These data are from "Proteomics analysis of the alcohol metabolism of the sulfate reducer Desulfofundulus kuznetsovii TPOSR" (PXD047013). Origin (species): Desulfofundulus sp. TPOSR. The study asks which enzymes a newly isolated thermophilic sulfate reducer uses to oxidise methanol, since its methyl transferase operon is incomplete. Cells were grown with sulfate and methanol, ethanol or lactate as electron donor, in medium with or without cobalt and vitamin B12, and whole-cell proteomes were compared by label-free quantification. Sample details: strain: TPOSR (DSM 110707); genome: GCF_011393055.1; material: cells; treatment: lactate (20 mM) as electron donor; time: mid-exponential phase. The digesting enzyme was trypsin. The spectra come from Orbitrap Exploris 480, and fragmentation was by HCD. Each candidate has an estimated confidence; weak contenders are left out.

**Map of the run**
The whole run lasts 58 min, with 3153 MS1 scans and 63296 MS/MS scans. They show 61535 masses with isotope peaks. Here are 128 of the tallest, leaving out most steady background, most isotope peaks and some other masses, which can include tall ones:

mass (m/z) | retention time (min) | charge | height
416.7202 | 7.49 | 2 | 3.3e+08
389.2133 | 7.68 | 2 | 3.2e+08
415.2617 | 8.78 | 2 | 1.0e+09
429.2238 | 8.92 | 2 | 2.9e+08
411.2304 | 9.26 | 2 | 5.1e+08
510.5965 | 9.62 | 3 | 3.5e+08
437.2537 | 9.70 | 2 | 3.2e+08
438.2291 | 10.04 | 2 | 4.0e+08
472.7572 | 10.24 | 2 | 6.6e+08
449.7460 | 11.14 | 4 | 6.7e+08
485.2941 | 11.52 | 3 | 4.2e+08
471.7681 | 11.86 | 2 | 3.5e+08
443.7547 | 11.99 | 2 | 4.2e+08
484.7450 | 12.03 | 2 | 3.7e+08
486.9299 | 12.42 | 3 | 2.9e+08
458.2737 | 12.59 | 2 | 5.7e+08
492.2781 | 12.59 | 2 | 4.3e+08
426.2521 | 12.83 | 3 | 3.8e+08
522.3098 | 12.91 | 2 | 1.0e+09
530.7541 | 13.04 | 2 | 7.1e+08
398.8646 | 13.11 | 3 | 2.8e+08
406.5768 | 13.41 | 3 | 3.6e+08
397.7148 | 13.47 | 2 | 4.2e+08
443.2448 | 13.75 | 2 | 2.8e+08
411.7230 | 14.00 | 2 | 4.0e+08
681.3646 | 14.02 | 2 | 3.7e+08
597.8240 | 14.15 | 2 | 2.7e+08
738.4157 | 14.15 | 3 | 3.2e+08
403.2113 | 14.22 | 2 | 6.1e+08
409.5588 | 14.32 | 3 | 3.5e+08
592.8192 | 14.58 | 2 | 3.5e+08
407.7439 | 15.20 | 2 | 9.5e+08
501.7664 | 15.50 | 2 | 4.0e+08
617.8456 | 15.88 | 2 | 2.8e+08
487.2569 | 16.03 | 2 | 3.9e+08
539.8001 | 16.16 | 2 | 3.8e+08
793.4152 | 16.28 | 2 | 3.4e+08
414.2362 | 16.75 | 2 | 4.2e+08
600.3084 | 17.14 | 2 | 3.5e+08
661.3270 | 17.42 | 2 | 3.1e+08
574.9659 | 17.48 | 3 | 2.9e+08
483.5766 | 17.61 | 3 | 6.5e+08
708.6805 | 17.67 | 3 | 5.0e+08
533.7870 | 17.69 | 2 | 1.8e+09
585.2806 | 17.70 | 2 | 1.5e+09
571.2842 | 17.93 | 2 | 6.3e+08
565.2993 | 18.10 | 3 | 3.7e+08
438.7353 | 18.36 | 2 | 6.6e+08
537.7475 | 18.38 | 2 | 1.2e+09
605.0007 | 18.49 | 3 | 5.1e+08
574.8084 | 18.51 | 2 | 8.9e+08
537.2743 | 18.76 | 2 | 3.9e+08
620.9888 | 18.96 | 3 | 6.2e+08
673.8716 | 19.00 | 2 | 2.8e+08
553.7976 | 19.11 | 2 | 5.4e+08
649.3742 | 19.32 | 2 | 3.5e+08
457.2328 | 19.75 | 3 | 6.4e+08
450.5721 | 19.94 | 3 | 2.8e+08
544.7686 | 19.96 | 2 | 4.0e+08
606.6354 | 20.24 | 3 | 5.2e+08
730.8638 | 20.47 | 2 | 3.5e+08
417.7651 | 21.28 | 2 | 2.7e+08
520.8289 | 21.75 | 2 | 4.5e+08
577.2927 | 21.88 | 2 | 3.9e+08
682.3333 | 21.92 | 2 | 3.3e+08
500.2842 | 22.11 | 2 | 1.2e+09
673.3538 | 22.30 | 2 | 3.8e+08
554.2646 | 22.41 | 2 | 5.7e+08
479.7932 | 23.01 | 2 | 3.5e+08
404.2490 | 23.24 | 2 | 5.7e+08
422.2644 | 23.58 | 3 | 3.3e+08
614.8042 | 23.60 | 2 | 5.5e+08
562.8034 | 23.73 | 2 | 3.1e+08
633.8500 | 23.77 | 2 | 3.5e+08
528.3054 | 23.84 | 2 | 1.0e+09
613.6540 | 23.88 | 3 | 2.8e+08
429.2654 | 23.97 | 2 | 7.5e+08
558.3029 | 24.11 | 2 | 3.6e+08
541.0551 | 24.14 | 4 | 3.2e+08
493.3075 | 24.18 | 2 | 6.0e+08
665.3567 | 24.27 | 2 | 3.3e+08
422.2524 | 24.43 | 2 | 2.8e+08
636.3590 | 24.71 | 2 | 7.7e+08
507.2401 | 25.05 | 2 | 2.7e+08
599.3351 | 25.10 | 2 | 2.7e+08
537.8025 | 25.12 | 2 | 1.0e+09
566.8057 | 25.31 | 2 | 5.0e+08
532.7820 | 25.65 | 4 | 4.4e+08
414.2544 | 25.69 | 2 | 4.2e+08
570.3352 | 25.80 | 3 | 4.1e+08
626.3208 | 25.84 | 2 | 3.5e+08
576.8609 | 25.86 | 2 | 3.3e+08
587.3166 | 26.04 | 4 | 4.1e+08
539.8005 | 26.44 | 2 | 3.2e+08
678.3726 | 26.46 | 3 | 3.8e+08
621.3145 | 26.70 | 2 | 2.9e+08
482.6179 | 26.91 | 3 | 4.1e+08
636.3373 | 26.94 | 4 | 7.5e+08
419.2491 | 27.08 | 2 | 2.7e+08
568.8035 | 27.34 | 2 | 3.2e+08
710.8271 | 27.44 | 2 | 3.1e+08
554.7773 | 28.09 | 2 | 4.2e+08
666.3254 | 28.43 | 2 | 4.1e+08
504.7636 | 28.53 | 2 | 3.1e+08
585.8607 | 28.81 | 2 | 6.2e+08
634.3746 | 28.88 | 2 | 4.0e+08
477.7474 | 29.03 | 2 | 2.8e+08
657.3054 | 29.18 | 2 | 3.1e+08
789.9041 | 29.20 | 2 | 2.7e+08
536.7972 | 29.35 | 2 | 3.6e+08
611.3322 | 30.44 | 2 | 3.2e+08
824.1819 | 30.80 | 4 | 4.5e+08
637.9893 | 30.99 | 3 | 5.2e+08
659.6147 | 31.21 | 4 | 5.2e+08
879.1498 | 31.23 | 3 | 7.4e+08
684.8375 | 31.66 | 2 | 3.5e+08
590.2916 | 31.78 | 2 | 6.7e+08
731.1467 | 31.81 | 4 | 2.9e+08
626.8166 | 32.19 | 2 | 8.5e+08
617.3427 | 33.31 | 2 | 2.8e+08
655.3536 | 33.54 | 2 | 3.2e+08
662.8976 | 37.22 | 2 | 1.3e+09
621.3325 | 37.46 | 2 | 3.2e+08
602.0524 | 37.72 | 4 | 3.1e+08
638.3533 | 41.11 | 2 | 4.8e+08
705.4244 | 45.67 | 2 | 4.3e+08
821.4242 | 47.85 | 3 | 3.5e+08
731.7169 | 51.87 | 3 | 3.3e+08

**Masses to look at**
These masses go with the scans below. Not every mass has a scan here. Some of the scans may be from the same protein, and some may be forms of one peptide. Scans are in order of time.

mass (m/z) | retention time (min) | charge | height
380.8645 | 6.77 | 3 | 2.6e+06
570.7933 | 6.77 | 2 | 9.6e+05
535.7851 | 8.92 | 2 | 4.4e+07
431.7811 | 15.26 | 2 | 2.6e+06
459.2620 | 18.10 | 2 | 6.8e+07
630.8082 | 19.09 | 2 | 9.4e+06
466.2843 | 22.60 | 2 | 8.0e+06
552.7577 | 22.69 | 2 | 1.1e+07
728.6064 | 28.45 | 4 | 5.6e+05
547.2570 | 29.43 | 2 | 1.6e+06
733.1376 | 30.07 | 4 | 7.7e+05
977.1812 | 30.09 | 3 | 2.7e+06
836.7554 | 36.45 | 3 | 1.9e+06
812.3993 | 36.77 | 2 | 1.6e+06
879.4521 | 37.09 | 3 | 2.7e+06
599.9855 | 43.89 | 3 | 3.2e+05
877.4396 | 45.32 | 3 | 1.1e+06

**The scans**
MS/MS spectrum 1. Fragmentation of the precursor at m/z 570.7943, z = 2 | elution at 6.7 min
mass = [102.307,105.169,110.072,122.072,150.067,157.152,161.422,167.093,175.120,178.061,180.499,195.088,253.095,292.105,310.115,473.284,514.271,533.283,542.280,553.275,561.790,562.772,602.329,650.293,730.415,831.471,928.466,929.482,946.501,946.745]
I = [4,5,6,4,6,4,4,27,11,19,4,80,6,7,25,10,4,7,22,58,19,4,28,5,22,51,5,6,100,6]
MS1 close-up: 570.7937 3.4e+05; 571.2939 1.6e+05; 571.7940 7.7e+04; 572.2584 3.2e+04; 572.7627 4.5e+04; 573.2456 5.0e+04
Candidate: GHDTKENLAR - 99%
Protein: Acetyl-coenzyme A carboxylase carboxyl transferase subunit alpha (accA, A0A1M6K6R8, Desulfofundulus thermosubterraneus)
Peak identities:
110.072	imm(H)
167.093	a2
175.120	y1
195.088	b2
253.095	int. HD
292.105	b3-H2O
310.115	b3
473.284	y4
533.283	y9-H2O²⁺
542.280	y9²⁺
561.790	p-H2O²⁺
602.329	y5
650.293	b6-H2O
730.415	y6
831.471	y7
929.482	y8-NH3
946.501	y8

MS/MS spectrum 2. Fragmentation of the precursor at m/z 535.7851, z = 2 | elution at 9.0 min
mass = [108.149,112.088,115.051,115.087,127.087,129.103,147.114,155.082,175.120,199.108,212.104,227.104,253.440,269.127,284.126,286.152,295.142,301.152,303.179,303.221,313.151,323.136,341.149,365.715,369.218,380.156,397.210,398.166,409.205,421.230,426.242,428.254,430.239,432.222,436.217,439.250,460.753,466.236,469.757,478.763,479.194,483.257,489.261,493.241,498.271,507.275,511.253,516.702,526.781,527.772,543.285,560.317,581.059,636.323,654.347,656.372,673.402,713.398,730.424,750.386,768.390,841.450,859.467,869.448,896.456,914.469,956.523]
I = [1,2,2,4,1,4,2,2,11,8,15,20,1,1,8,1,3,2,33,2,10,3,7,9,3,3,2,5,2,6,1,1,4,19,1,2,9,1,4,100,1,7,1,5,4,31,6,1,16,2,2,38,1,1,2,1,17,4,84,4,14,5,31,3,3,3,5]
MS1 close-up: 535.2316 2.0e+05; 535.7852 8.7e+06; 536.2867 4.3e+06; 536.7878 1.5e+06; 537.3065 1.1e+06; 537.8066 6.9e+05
Candidate: GGPEGLKEQR - 99%
Protein: Aspartokinase (SAMN02745219_00325, A0A1M6B6H7, Desulfofundulus thermosubterraneus)
Peak identities:
112.088	imm(R-NH3)
115.051	b2
127.087	int. GP-CO
155.082	int. GP
175.120	y1
199.108	int. PE-CO
212.104	b3
227.104	int. PE
284.126	int. GPE
286.152	y2-NH3
303.179	y2
313.151	a4
323.136	b4-H2O
341.149	b4
365.715	y6²⁺
380.156	b5-H2O
397.210	int. PEGL
398.166	b5
421.230	y7-H2O²⁺
428.254	int. EGLK
430.239	y7²⁺
432.222	y3
469.757	y8-H2O²⁺
478.763	y8²⁺
483.257	a6
493.241	b6-H2O
498.271	y9-H2O²⁺
507.275	y9²⁺
511.253	b6
526.781	p-H2O²⁺
543.285	y4-NH3
560.317	y4
654.347	int. PEGLKE
656.372	y5-NH3
673.402	y5
713.398	y6-NH3
730.424	y6
750.386	b8-H2O
768.390	b8
841.450	y7-H2O
859.467	y7
896.456	b9
956.523	y8

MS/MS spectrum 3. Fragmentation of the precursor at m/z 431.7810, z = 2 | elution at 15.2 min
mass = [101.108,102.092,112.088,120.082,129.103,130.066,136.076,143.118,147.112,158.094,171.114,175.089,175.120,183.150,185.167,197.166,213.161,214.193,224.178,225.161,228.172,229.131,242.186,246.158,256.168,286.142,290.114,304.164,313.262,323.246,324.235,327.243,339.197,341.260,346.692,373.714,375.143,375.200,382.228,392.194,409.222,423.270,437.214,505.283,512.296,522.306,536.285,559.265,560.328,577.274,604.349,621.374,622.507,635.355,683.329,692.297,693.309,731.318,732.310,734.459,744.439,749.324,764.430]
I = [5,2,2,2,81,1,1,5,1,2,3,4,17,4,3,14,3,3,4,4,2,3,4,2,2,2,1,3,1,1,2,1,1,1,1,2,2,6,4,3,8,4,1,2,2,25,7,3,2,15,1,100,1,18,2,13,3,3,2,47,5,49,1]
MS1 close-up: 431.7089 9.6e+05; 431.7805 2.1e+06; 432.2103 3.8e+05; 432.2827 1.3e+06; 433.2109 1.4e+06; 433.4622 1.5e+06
Candidate: KIVLYAR - 98%
Protein: DNA binding domain-containing protein, excisionase family (SAMN02745219_01704, A0A1M6GEJ8, Desulfofundulus thermosubterraneus)
Peak identities:
101.108	a1
112.088	imm(R-NH3)
136.076	imm(Y)
158.094	y1-NH3
175.120	y1
185.167	int. IV-CO
213.161	int. IV
214.193	a2
224.178	b2-H2O
225.161	b2-NH3
229.131	y2-NH3
242.186	b2
246.158	y2
313.262	a3
323.246	b3-H2O
341.260	b3
392.194	y3-NH3
409.222	y3
423.270	p-NH3²⁺
505.283	y4-NH3
522.306	y4
604.349	y5-NH3
621.374	y5
734.459	y6

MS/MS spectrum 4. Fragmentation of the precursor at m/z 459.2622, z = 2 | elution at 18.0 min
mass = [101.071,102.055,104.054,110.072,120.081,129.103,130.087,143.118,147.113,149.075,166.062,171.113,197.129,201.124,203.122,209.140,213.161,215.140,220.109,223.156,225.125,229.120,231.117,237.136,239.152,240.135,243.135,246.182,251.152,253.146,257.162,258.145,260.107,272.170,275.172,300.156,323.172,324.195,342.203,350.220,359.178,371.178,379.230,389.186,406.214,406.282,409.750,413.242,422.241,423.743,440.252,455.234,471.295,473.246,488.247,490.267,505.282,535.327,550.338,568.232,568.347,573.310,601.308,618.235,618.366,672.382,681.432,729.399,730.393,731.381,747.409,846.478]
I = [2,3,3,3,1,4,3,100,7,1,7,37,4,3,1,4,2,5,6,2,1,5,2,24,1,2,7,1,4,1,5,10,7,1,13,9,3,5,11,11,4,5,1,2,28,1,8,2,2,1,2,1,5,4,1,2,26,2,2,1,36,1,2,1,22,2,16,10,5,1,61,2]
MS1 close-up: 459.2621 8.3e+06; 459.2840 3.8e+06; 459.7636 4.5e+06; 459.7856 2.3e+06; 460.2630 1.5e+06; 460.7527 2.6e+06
Candidate: AVEIVMQK - 99%
Protein: Aspartokinase (SAMN02745219_00325, A0A1M6B6H7, Desulfofundulus thermosubterraneus)
Peak identities:
101.071	imm(Q)
102.055	imm(E)
104.054	imm(M)
129.103	y1-H2O
130.087	y1-NH3
143.118	a2
147.113	y1
171.113	b2
201.124	int. VE-CO
203.122	int. VM-CO
213.161	int. IV
215.140	int. EI-CO
225.125	int. EI-H2O
229.120	int. VE
231.117	int. VM
243.135	int. EI
253.146	y4²⁺
257.162	y2-H2O
258.145	y2-NH3
260.107	int. MQ
275.172	y2
300.156	b3
324.195	int. VEI-H2O
342.203	int. VEI
359.178	int. VMQ
389.186	y3-NH3
406.214	y3
413.242	b4
423.743	y7²⁺
473.246	int. EIVM
505.282	y4
618.366	y5
729.399	y6-H2O
747.409	y6
846.478	y7

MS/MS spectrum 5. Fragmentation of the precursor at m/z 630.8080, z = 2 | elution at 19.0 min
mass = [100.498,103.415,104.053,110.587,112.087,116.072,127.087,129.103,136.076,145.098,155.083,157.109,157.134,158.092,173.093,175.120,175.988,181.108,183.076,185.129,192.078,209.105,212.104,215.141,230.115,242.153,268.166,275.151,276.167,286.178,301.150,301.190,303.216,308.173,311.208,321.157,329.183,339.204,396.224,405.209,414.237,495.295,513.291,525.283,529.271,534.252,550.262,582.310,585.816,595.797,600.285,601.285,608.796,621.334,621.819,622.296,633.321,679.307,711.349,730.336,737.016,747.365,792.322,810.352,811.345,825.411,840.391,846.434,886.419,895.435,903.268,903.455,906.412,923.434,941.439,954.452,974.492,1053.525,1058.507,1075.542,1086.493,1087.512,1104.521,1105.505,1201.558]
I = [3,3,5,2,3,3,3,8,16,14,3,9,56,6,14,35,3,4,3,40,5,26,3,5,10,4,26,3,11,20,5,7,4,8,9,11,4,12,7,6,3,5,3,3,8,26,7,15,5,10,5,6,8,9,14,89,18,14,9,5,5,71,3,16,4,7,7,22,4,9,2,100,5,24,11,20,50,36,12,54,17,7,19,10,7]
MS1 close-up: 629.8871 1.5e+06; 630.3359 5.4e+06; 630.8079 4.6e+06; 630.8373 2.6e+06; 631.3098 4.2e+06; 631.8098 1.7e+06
Candidate: RYTEEMLYR - 99%
Protein: DNA binding domain-containing protein, excisionase family (SAMN02745219_01704, A0A1M6GEJ8, Desulfofundulus thermosubterraneus)
Peak identities:
104.053	imm(M)
112.087	imm(R-NH3)
136.076	imm(Y)
157.109	y1-H2O
158.092	y1-NH3
175.120	y1
321.157	y2-NH3
550.262	b4
582.310	y4
622.296	p-NH3²⁺
679.307	b5
711.349	y5
792.322	b6-H2O
810.352	b6
840.391	y6
895.435	a7
906.412	b7-NH3
923.434	b7
941.439	y7
1058.507	a8
1086.493	b8
1104.521	y8

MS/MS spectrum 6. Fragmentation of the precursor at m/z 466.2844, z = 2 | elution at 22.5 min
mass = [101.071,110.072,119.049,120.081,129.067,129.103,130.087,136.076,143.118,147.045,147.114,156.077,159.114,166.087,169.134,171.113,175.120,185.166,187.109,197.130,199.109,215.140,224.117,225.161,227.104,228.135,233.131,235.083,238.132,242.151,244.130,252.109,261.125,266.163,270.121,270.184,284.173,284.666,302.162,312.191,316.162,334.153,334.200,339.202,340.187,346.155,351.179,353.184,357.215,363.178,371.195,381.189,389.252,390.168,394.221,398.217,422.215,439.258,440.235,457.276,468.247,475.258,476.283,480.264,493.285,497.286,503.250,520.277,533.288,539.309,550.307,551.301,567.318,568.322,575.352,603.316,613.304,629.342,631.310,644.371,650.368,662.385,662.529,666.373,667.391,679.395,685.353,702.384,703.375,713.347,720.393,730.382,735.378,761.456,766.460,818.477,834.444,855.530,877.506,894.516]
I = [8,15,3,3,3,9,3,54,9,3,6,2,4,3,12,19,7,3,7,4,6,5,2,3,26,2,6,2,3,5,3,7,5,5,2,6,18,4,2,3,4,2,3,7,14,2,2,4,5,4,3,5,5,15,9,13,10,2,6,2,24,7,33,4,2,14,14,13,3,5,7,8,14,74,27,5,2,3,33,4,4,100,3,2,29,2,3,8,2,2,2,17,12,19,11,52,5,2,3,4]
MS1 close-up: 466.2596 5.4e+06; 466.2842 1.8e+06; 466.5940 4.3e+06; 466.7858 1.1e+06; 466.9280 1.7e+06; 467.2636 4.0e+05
Candidate: LGVSVSTLR - 99%
Protein: DNA binding domain-containing protein, excisionase family (SAMN02745219_01704, A0A1M6GEJ8, Desulfofundulus thermosubterraneus)
Peak identities:
143.118	a2
171.113	b2
175.120	y1
244.130	int. GVS
270.184	b3
339.202	b4-H2O
357.215	b4
389.252	y3
457.276	p-H2O²⁺
476.283	y4
575.352	y5
644.371	b7
662.385	y6
761.456	y7
818.477	y8
Probable second peptide in the scan: YPEIQVVAVNHK (3+), giving y1 147.114, b2 261.125, y2 284.173, b3 390.168, y3 398.217, y4 497.286, b4 503.250, y5 568.322, b5 631.310, y6 667.391, b6 730.382, y7 766.460, y8 894.516

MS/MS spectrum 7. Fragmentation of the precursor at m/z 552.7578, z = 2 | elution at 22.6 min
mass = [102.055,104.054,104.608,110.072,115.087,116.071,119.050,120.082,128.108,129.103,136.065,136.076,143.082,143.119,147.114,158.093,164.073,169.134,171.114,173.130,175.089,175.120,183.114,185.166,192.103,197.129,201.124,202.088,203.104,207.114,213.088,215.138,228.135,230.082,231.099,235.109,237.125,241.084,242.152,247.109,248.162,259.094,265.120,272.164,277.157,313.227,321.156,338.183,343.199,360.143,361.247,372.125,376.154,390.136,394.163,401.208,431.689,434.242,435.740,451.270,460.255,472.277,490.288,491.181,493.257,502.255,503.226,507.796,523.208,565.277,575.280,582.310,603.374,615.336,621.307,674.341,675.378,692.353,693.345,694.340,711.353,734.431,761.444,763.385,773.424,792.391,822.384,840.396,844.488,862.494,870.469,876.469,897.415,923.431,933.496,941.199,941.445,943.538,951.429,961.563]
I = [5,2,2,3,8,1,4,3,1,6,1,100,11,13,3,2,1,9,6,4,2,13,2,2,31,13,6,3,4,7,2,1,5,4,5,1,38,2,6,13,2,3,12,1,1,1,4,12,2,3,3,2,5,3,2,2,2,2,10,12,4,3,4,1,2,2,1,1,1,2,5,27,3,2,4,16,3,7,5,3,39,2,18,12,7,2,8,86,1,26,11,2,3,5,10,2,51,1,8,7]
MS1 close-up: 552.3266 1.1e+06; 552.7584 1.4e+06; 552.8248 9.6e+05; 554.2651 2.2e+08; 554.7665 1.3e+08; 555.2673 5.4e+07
Relative to scan 5, the neutral mass is about 156.10 Da lighter. Recurring here: scan 5's y1, y4, y5, y6 and y7. Moved by the same mass: scan 5's b4 to 394.163 (b3 here), b5 to 523.208 (b4 here).
Candidate: YTEEMLYR - 99%
Protein: DNA binding domain-containing protein, excisionase family (SAMN02745219_01704, A0A1M6GEJ8, Desulfofundulus thermosubterraneus)
Peak identities:
102.055	imm(E)
104.054	imm(M)
136.076	imm(Y)
158.093	y1-NH3
175.120	y1
203.104	int. TE-CO
213.088	int. TE-H2O
231.099	int. TE
237.125	a2
241.084	int. EE-H2O
247.109	b2-H2O
259.094	int. EE
265.120	b2
277.157	int. LY
321.156	y2-NH3
338.183	y2
360.143	int. TEE
372.125	int. EEM-H2O
376.154	b3-H2O
390.136	int. EEM
394.163	b3
434.242	y3-NH3
451.270	y3
491.181	int. TEEM
523.208	b4
582.310	y4
693.345	y5-H2O
711.353	y5
822.384	y6-H2O
840.396	y6
923.431	y7-H2O
941.445	y7

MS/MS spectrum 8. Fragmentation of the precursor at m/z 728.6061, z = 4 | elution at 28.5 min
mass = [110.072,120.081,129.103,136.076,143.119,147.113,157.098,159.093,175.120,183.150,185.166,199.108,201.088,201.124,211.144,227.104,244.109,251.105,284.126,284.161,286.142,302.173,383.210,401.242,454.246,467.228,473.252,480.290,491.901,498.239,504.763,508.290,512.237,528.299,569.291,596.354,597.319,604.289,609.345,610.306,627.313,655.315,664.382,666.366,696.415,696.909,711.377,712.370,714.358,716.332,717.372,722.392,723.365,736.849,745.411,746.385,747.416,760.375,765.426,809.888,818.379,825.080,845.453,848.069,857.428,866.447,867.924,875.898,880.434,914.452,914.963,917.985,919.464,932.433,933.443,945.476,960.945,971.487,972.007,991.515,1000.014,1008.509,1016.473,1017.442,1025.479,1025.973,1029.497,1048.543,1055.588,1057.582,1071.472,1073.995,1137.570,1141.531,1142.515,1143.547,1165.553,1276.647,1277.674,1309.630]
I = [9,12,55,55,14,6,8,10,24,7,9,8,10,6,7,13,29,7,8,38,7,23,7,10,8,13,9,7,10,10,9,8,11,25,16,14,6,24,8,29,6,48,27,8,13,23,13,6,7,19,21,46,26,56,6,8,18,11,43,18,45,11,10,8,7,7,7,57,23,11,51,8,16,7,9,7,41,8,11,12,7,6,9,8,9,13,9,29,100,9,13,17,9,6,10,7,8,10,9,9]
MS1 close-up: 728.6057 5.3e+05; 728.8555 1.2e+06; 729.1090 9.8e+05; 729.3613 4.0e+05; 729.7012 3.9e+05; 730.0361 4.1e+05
Candidate: GVLTHGVTPEGLDYYGDEKYLHYER - 99%
Protein: Uncharacterized protein (SAMN02745219_02329, A0A1M6IHZ8, Desulfofundulus thermosubterraneus)
Peak identities:
110.072	imm(H)
129.103	a2
136.076	imm(Y)
157.098	b2
175.120	y1
199.108	int. TP
201.124	int. VT
227.104	int. PE
284.126	int. PEG
286.142	int. GLD
467.228	y3
504.763	y7²⁺
508.290	b5
512.237	int. PEGLD
569.291	y8²⁺
604.289	y4
655.315	y10²⁺
664.382	b7
716.332	y17³⁺
717.372	y5
736.849	y11²⁺
747.416	b8-H2O
765.426	b8
818.379	y12²⁺
875.898	y13²⁺
880.434	y6
932.433	y14²⁺
960.945	y15²⁺
991.515	b10
1025.479	y16²⁺
1025.973	y16²⁺ iso1
1048.543	b11
1073.995	y17²⁺
1137.570	y8
1165.553	y19-NH3²⁺
1276.647	b13
1309.630	y10

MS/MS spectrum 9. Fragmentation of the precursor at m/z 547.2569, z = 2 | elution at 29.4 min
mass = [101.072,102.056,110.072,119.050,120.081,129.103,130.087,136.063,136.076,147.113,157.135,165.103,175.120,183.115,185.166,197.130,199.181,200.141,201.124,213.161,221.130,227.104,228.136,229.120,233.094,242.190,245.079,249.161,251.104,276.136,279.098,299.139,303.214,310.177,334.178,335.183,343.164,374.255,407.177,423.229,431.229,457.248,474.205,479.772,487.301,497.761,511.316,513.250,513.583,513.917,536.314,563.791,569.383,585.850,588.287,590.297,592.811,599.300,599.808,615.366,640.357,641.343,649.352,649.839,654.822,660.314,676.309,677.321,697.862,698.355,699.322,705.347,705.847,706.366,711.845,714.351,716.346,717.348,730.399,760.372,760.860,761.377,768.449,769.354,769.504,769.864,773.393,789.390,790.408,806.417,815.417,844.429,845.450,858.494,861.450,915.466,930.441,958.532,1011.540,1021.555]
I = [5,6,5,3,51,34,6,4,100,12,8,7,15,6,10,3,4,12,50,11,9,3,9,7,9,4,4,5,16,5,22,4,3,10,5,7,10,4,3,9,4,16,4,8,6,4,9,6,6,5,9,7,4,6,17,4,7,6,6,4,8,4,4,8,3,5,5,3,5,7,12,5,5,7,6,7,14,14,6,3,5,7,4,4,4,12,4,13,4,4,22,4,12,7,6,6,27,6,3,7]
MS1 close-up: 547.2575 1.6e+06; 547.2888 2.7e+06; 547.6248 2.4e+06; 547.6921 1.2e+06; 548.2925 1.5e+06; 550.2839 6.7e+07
Candidate: YDVQMFYK - 99%
Protein: Uncharacterized protein (SAMN02745219_02329, A0A1M6IHZ8, Desulfofundulus thermosubterraneus)
Peak identities:
101.072	imm(Q)
120.081	imm(F)
129.103	y1-H2O
130.087	y1-NH3
136.076	imm(Y)
147.113	y1
251.104	a2
279.098	b2
310.177	y2
343.164	int. DVQ
407.177	int. QMF
457.248	y3
474.205	int. DVQM
588.287	y4
699.322	y5-NH3
716.346	y5
815.417	y6
930.441	y7
Probable second peptide in the scan: RPDGSYIKFDENAAVIIKDDKSPR (5+), giving y1 175.120, y4 487.301, b6 676.309, b7 789.390, y7 845.450, y8 958.532

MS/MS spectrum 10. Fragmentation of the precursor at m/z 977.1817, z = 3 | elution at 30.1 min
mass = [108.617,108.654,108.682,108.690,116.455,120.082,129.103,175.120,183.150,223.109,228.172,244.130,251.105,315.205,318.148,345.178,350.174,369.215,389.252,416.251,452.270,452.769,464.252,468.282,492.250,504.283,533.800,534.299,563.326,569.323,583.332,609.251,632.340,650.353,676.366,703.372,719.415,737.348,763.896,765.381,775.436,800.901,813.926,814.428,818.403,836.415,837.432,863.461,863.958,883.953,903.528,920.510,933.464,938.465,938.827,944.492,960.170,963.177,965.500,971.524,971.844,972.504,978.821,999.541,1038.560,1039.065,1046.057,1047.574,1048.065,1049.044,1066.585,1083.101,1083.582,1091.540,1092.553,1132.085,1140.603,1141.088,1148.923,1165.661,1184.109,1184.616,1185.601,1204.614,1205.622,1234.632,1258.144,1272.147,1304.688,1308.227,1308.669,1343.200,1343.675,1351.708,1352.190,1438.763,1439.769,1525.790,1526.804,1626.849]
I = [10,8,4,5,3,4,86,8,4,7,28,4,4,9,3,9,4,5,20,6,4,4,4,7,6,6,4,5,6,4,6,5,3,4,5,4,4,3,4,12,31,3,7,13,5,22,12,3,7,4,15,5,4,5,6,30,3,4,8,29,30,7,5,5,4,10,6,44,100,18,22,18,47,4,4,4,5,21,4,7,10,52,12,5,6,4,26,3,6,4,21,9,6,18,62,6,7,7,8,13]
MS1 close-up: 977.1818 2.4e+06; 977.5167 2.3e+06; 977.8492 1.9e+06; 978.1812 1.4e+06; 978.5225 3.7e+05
Candidate: VKSTFSDAPGTLVTSSGEVYKGTIDITR - 99%
Protein: Aspartokinase (SAMN02745219_00325, A0A1M6B6H7, Desulfofundulus thermosubterraneus)
Peak identities:
120.082	imm(F)
175.120	y1
228.172	b2
244.130	y4-NH3²⁺
315.205	b3
369.215	int. PGTL
389.252	y3
416.251	b4
452.270	y8²⁺
452.769	y8²⁺ iso1
464.252	int. KSTF
468.282	int. PGTLV
504.283	y4
533.800	y9²⁺
534.299	y9²⁺ iso1
563.326	b5
583.332	y10²⁺
632.340	b6-H2O
650.353	b6
676.366	y12²⁺
765.381	b7
775.436	y7
813.926	y15²⁺
818.403	b17²⁺
836.415	b8
863.461	y16²⁺
863.958	y16²⁺ iso1
903.528	y8
933.464	b9
1038.560	y20-H2O²⁺
1039.065	y20-H2O²⁺ iso1
1047.574	y20²⁺
1066.585	y9
1091.540	b11
1092.553	b11 iso1
1132.085	y22-NH3²⁺
1140.603	y22²⁺
1165.661	y10
1184.109	y23²⁺
1204.614	b12
1205.622	b12 iso1
1351.708	y12
1438.763	y13
1439.769	y13 iso1
1525.790	y14
1526.804	y14 iso1
1626.849	y15

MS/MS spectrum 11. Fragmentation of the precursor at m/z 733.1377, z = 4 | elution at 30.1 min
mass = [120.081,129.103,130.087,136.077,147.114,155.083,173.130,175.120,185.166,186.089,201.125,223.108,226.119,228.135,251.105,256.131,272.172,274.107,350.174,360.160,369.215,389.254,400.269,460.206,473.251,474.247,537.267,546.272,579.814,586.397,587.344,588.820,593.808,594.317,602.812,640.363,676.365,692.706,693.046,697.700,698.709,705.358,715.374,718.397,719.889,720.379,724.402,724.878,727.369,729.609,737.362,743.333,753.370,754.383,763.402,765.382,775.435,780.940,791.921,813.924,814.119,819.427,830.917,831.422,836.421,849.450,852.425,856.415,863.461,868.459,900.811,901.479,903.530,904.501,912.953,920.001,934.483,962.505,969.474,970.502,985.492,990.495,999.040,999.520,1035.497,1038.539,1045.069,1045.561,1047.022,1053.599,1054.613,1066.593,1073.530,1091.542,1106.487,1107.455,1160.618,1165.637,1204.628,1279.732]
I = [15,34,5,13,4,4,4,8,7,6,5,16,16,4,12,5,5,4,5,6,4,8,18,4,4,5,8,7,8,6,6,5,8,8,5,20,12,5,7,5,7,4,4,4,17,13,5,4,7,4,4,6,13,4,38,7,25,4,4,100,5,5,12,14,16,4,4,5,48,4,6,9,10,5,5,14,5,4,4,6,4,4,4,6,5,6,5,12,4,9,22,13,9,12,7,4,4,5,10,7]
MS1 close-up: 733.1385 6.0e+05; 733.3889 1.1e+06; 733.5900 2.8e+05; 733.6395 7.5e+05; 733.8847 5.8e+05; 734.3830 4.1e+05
Same neutral mass as scan 10, in a different charge state and at about the same time. Recurring here: that scan's y1, y3, y7, y8, y9, y12²⁺, y15²⁺ and y16²⁺.
Candidate: VKSTFSDAPGTLVTSSGEVYKGTIDITR - 99%
Protein: Aspartokinase (SAMN02745219_00325, A0A1M6B6H7, Desulfofundulus thermosubterraneus)
Peak identities:
120.081	imm(F)
136.077	imm(Y)
155.083	int. PG
173.130	int. VT-CO
175.120	y1
201.125	int. VT
226.119	int. APG
256.131	int. PGT
274.107	int. SDA
369.215	int. PGTL
389.254	y3
537.267	b11-H2O²⁺
546.272	b11²⁺
593.808	b12-H2O²⁺
602.812	b12²⁺
676.365	y12²⁺
698.709	y20³⁺
719.889	y13²⁺
763.402	y14²⁺
765.382	b7
775.435	y7
813.924	y15²⁺
836.421	b8
863.461	y16²⁺
903.530	y8
920.001	y17²⁺
962.505	a10
990.495	b10
999.040	y19²⁺
1066.593	y9
1073.530	b11-H2O
1091.542	b11
1204.628	b12

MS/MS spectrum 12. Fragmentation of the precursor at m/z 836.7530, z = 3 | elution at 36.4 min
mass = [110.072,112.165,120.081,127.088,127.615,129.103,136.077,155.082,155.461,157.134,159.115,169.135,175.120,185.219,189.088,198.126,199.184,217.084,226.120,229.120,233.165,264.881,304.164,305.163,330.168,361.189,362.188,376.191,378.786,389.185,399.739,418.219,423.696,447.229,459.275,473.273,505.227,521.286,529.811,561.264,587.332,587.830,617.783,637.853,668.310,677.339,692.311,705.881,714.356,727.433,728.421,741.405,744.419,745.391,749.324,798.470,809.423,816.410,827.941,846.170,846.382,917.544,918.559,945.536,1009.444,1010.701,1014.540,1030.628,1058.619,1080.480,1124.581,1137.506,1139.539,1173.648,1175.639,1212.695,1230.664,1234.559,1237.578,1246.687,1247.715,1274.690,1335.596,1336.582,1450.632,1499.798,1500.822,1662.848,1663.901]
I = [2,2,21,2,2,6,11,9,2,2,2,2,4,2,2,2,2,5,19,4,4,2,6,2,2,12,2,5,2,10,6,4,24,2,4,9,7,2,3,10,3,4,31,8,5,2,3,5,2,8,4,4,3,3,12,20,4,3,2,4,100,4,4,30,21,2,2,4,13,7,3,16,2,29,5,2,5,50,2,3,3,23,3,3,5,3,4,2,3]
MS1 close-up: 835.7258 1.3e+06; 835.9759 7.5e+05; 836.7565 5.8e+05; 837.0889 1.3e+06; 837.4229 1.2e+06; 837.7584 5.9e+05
Candidate: FNRPVLAFIDTPGAYPGMGAEER - 99%
Protein: Acetyl-coenzyme A carboxylase carboxyl transferase subunit alpha (accA, A0A1M6K6R8, Desulfofundulus thermosubterraneus)
Peak identities:
120.081	imm(F)
127.088	int. PG-CO
136.077	imm(Y)
155.082	int. PG
175.120	y1
189.088	int. DT-CO
217.084	int. DT
226.120	int. PGA
229.120	int. ID
304.164	y2
330.168	int. IDT
376.191	int. FID
389.185	int. PGAY
399.739	b7²⁺
418.219	b3
423.696	y8²⁺
447.229	int. AFID
473.273	b8²⁺
505.227	y9²⁺
529.811	b9²⁺
561.264	y5
587.332	b10²⁺
587.830	b10²⁺ iso1
617.783	y12²⁺
637.853	b11²⁺
668.310	y13²⁺
692.311	y6
705.881	b13-H2O²⁺
727.433	b6
741.405	b14-H2O²⁺
749.324	y7
798.470	b7
846.382	y8
917.544	a8
945.536	b8
1009.444	y9
1030.628	a9
1058.619	b9
1080.480	y10
1137.506	y11
1173.648	b10
1234.559	y12
1274.690	b11
1335.596	y13
1450.632	y14
1499.798	b14
1662.848	b15

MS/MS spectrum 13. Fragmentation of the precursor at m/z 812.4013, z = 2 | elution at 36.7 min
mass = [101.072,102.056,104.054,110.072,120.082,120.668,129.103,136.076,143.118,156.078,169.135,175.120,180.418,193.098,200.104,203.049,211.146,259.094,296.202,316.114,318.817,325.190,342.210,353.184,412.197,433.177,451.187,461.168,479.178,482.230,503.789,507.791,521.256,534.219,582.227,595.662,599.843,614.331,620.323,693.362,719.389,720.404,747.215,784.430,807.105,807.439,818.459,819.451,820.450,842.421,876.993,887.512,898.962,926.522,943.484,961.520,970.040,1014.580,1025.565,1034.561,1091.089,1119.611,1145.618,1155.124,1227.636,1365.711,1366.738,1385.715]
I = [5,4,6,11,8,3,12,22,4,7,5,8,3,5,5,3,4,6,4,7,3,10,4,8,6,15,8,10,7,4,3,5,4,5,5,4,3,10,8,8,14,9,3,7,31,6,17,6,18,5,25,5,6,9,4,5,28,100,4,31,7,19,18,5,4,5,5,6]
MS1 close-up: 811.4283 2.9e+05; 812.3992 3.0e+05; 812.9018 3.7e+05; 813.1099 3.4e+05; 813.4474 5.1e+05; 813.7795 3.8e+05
Candidate: EEGYMPVVVVSAMGR - 99%
Protein: Aspartokinase (SAMN02745219_00325, A0A1M6B6H7, Desulfofundulus thermosubterraneus)
Peak identities:
102.056	a1
104.054	imm(M)
136.076	imm(Y)
175.120	y1
259.094	b2
316.114	b3
451.187	a4
461.168	b4-H2O
479.178	b4
507.791	y10²⁺
521.256	y5
620.323	y6
719.389	y7
818.459	y8
1014.580	y10
1145.618	y11
1365.711	y13

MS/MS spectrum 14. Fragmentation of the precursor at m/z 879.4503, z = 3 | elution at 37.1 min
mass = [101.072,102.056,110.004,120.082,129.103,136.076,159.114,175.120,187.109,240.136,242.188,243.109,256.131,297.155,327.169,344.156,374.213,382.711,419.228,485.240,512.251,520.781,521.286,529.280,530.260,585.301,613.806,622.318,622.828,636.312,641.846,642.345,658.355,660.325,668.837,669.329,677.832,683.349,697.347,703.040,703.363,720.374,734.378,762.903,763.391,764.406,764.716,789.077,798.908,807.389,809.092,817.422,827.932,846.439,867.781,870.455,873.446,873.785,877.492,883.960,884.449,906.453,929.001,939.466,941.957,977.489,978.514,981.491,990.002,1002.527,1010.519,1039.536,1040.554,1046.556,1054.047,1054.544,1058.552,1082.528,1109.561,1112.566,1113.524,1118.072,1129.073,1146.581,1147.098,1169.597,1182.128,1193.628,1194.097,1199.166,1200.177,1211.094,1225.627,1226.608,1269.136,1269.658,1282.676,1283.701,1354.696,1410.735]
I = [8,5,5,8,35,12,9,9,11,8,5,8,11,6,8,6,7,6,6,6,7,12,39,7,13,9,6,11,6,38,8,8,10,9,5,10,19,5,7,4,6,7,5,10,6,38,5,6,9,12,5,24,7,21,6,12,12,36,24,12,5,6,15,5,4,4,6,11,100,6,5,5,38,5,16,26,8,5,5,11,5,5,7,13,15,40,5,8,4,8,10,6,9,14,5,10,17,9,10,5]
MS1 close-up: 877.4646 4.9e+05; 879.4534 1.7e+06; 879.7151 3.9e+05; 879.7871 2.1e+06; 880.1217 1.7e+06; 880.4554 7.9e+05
Candidate: unassigned

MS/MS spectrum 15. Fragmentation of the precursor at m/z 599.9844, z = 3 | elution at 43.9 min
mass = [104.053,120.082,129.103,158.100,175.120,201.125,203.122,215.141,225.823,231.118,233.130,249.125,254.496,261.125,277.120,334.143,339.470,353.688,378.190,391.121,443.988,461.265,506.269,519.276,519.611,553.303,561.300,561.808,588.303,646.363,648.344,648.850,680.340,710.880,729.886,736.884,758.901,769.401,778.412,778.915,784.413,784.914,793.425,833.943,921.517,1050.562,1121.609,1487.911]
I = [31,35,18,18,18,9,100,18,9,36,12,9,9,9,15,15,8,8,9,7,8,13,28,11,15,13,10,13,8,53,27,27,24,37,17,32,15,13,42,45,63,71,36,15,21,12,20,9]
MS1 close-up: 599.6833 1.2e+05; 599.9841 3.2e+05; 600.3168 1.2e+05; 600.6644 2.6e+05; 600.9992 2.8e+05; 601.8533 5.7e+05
Candidate: MVFSGLAE[+14.0157]RLQETFR - 20%; or MVFSGLAER[+14.0157]LQETFR - 15%
Too few site-determining ions to place the modification firmly.
Protein: Signal recognition particle protein (ffh, A0A6N7IRU8, Desulfofundulus thermobenzoicus), if the peptide is right
Peak identities, assuming the first:
104.053	imm(M)
120.082	imm(F)
175.120	y1
203.122	a2
231.118	b2
378.190	b3
680.340	y5
710.880	y12²⁺
729.886	b13-H2O²⁺
784.413	y13²⁺
784.914	y13²⁺ iso1
793.425	y6
833.943	y14²⁺

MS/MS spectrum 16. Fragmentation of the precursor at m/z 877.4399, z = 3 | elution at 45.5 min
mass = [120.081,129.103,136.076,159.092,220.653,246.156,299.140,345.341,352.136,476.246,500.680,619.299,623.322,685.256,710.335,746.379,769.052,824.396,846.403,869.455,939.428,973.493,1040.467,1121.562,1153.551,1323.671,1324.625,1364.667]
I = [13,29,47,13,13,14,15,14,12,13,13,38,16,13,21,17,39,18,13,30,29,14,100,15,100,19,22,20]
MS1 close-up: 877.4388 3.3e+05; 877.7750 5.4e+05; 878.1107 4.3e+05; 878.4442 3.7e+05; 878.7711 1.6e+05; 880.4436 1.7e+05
Candidate: MGYPAVFLTGAQAGIITDNSFSE[+14.0157]AR - 85%
Protein: Aspartokinase (SAMN02745219_00325, A0A1M6B6H7, Desulfofundulus thermosubterraneus)
Peak identities:
120.081	imm(F)
136.076	imm(Y)
246.156	y2
352.136	b3
476.246	y4
619.299	b6
623.322	y5
710.335	y6
824.396	y7
939.428	y8
1040.467	y9
1153.551	y10
1323.671	y12
1364.667	b14

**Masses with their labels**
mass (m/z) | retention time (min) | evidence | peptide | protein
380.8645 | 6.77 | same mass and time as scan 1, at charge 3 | GHDTKENLAR | accA
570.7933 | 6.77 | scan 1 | GHDTKENLAR | accA
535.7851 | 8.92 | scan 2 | GGPEGLKEQR | Aspartokinase (A0A1M6B6H7)
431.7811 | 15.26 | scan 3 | KIVLYAR | DNA binding domain-containing protein, excisionase family (A0A1M6GEJ8)
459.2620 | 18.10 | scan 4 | AVEIVMQK | Aspartokinase (A0A1M6B6H7)
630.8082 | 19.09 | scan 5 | RYTEEMLYR | DNA binding domain-containing protein, excisionase family (A0A1M6GEJ8)
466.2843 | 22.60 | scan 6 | LGVSVSTLR | DNA binding domain-containing protein, excisionase family (A0A1M6GEJ8)
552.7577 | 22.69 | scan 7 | YTEEMLYR | DNA binding domain-containing protein, excisionase family (A0A1M6GEJ8)
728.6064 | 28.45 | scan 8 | GVLTHGVTPEGLDYYGDEKYLHYER | Uncharacterized protein (A0A1M6IHZ8)
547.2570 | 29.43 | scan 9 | YDVQMFYK | Uncharacterized protein (A0A1M6IHZ8)
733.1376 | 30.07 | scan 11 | VKSTFSDAPGTLVTSSGEVYKGTIDITR | Aspartokinase (A0A1M6B6H7)
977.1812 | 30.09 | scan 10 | VKSTFSDAPGTLVTSSGEVYKGTIDITR | Aspartokinase (A0A1M6B6H7)
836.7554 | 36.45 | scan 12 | FNRPVLAFIDTPGAYPGMGAEER | accA
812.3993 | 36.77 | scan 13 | EEGYMPVVVVSAMGR | Aspartokinase (A0A1M6B6H7)
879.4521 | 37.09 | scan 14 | not assigned | -
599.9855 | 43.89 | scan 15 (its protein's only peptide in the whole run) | MVFSGLAE[+14.0157]RLQETFR (only a guess) | ffh, if the peptide is right (rests on one peptide)
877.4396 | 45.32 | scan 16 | MGYPAVFLTGAQAGIITDNSFSE[+14.0157]AR | Aspartokinase (A0A1M6B6H7)

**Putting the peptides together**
- Scans 1 and 12: 2 peptides of Acetyl-coenzyme A carboxylase carboxyl transferase subunit alpha (accA, A0A1M6K6R8, Desulfofundulus thermosubterraneus). These scans cover residues 115-124 and 147-169 of its 321 residues.
- Scans 2, 4, 10, 11, 13 and 16: 5 peptides of Aspartokinase (SAMN02745219_00325, A0A1M6B6H7, Desulfofundulus thermosubterraneus). These scans cover residues 31-45, 93-117, 220-227, 233-260 and 282-291 of its 409 residues.
- Scans 3, 5, 6 and 7: 4 peptides of DNA binding domain-containing protein, excisionase family (SAMN02745219_01704, A0A1M6GEJ8, Desulfofundulus thermosubterraneus). These scans cover residues 13-21, 40-48 and 60-66 of its 218 residues.
- Scans 8 and 9: 2 peptides of Uncharacterized protein (SAMN02745219_02329, A0A1M6IHZ8, Desulfofundulus thermosubterraneus). These scans cover residues 64-88 and 192-199 of its 244 residues.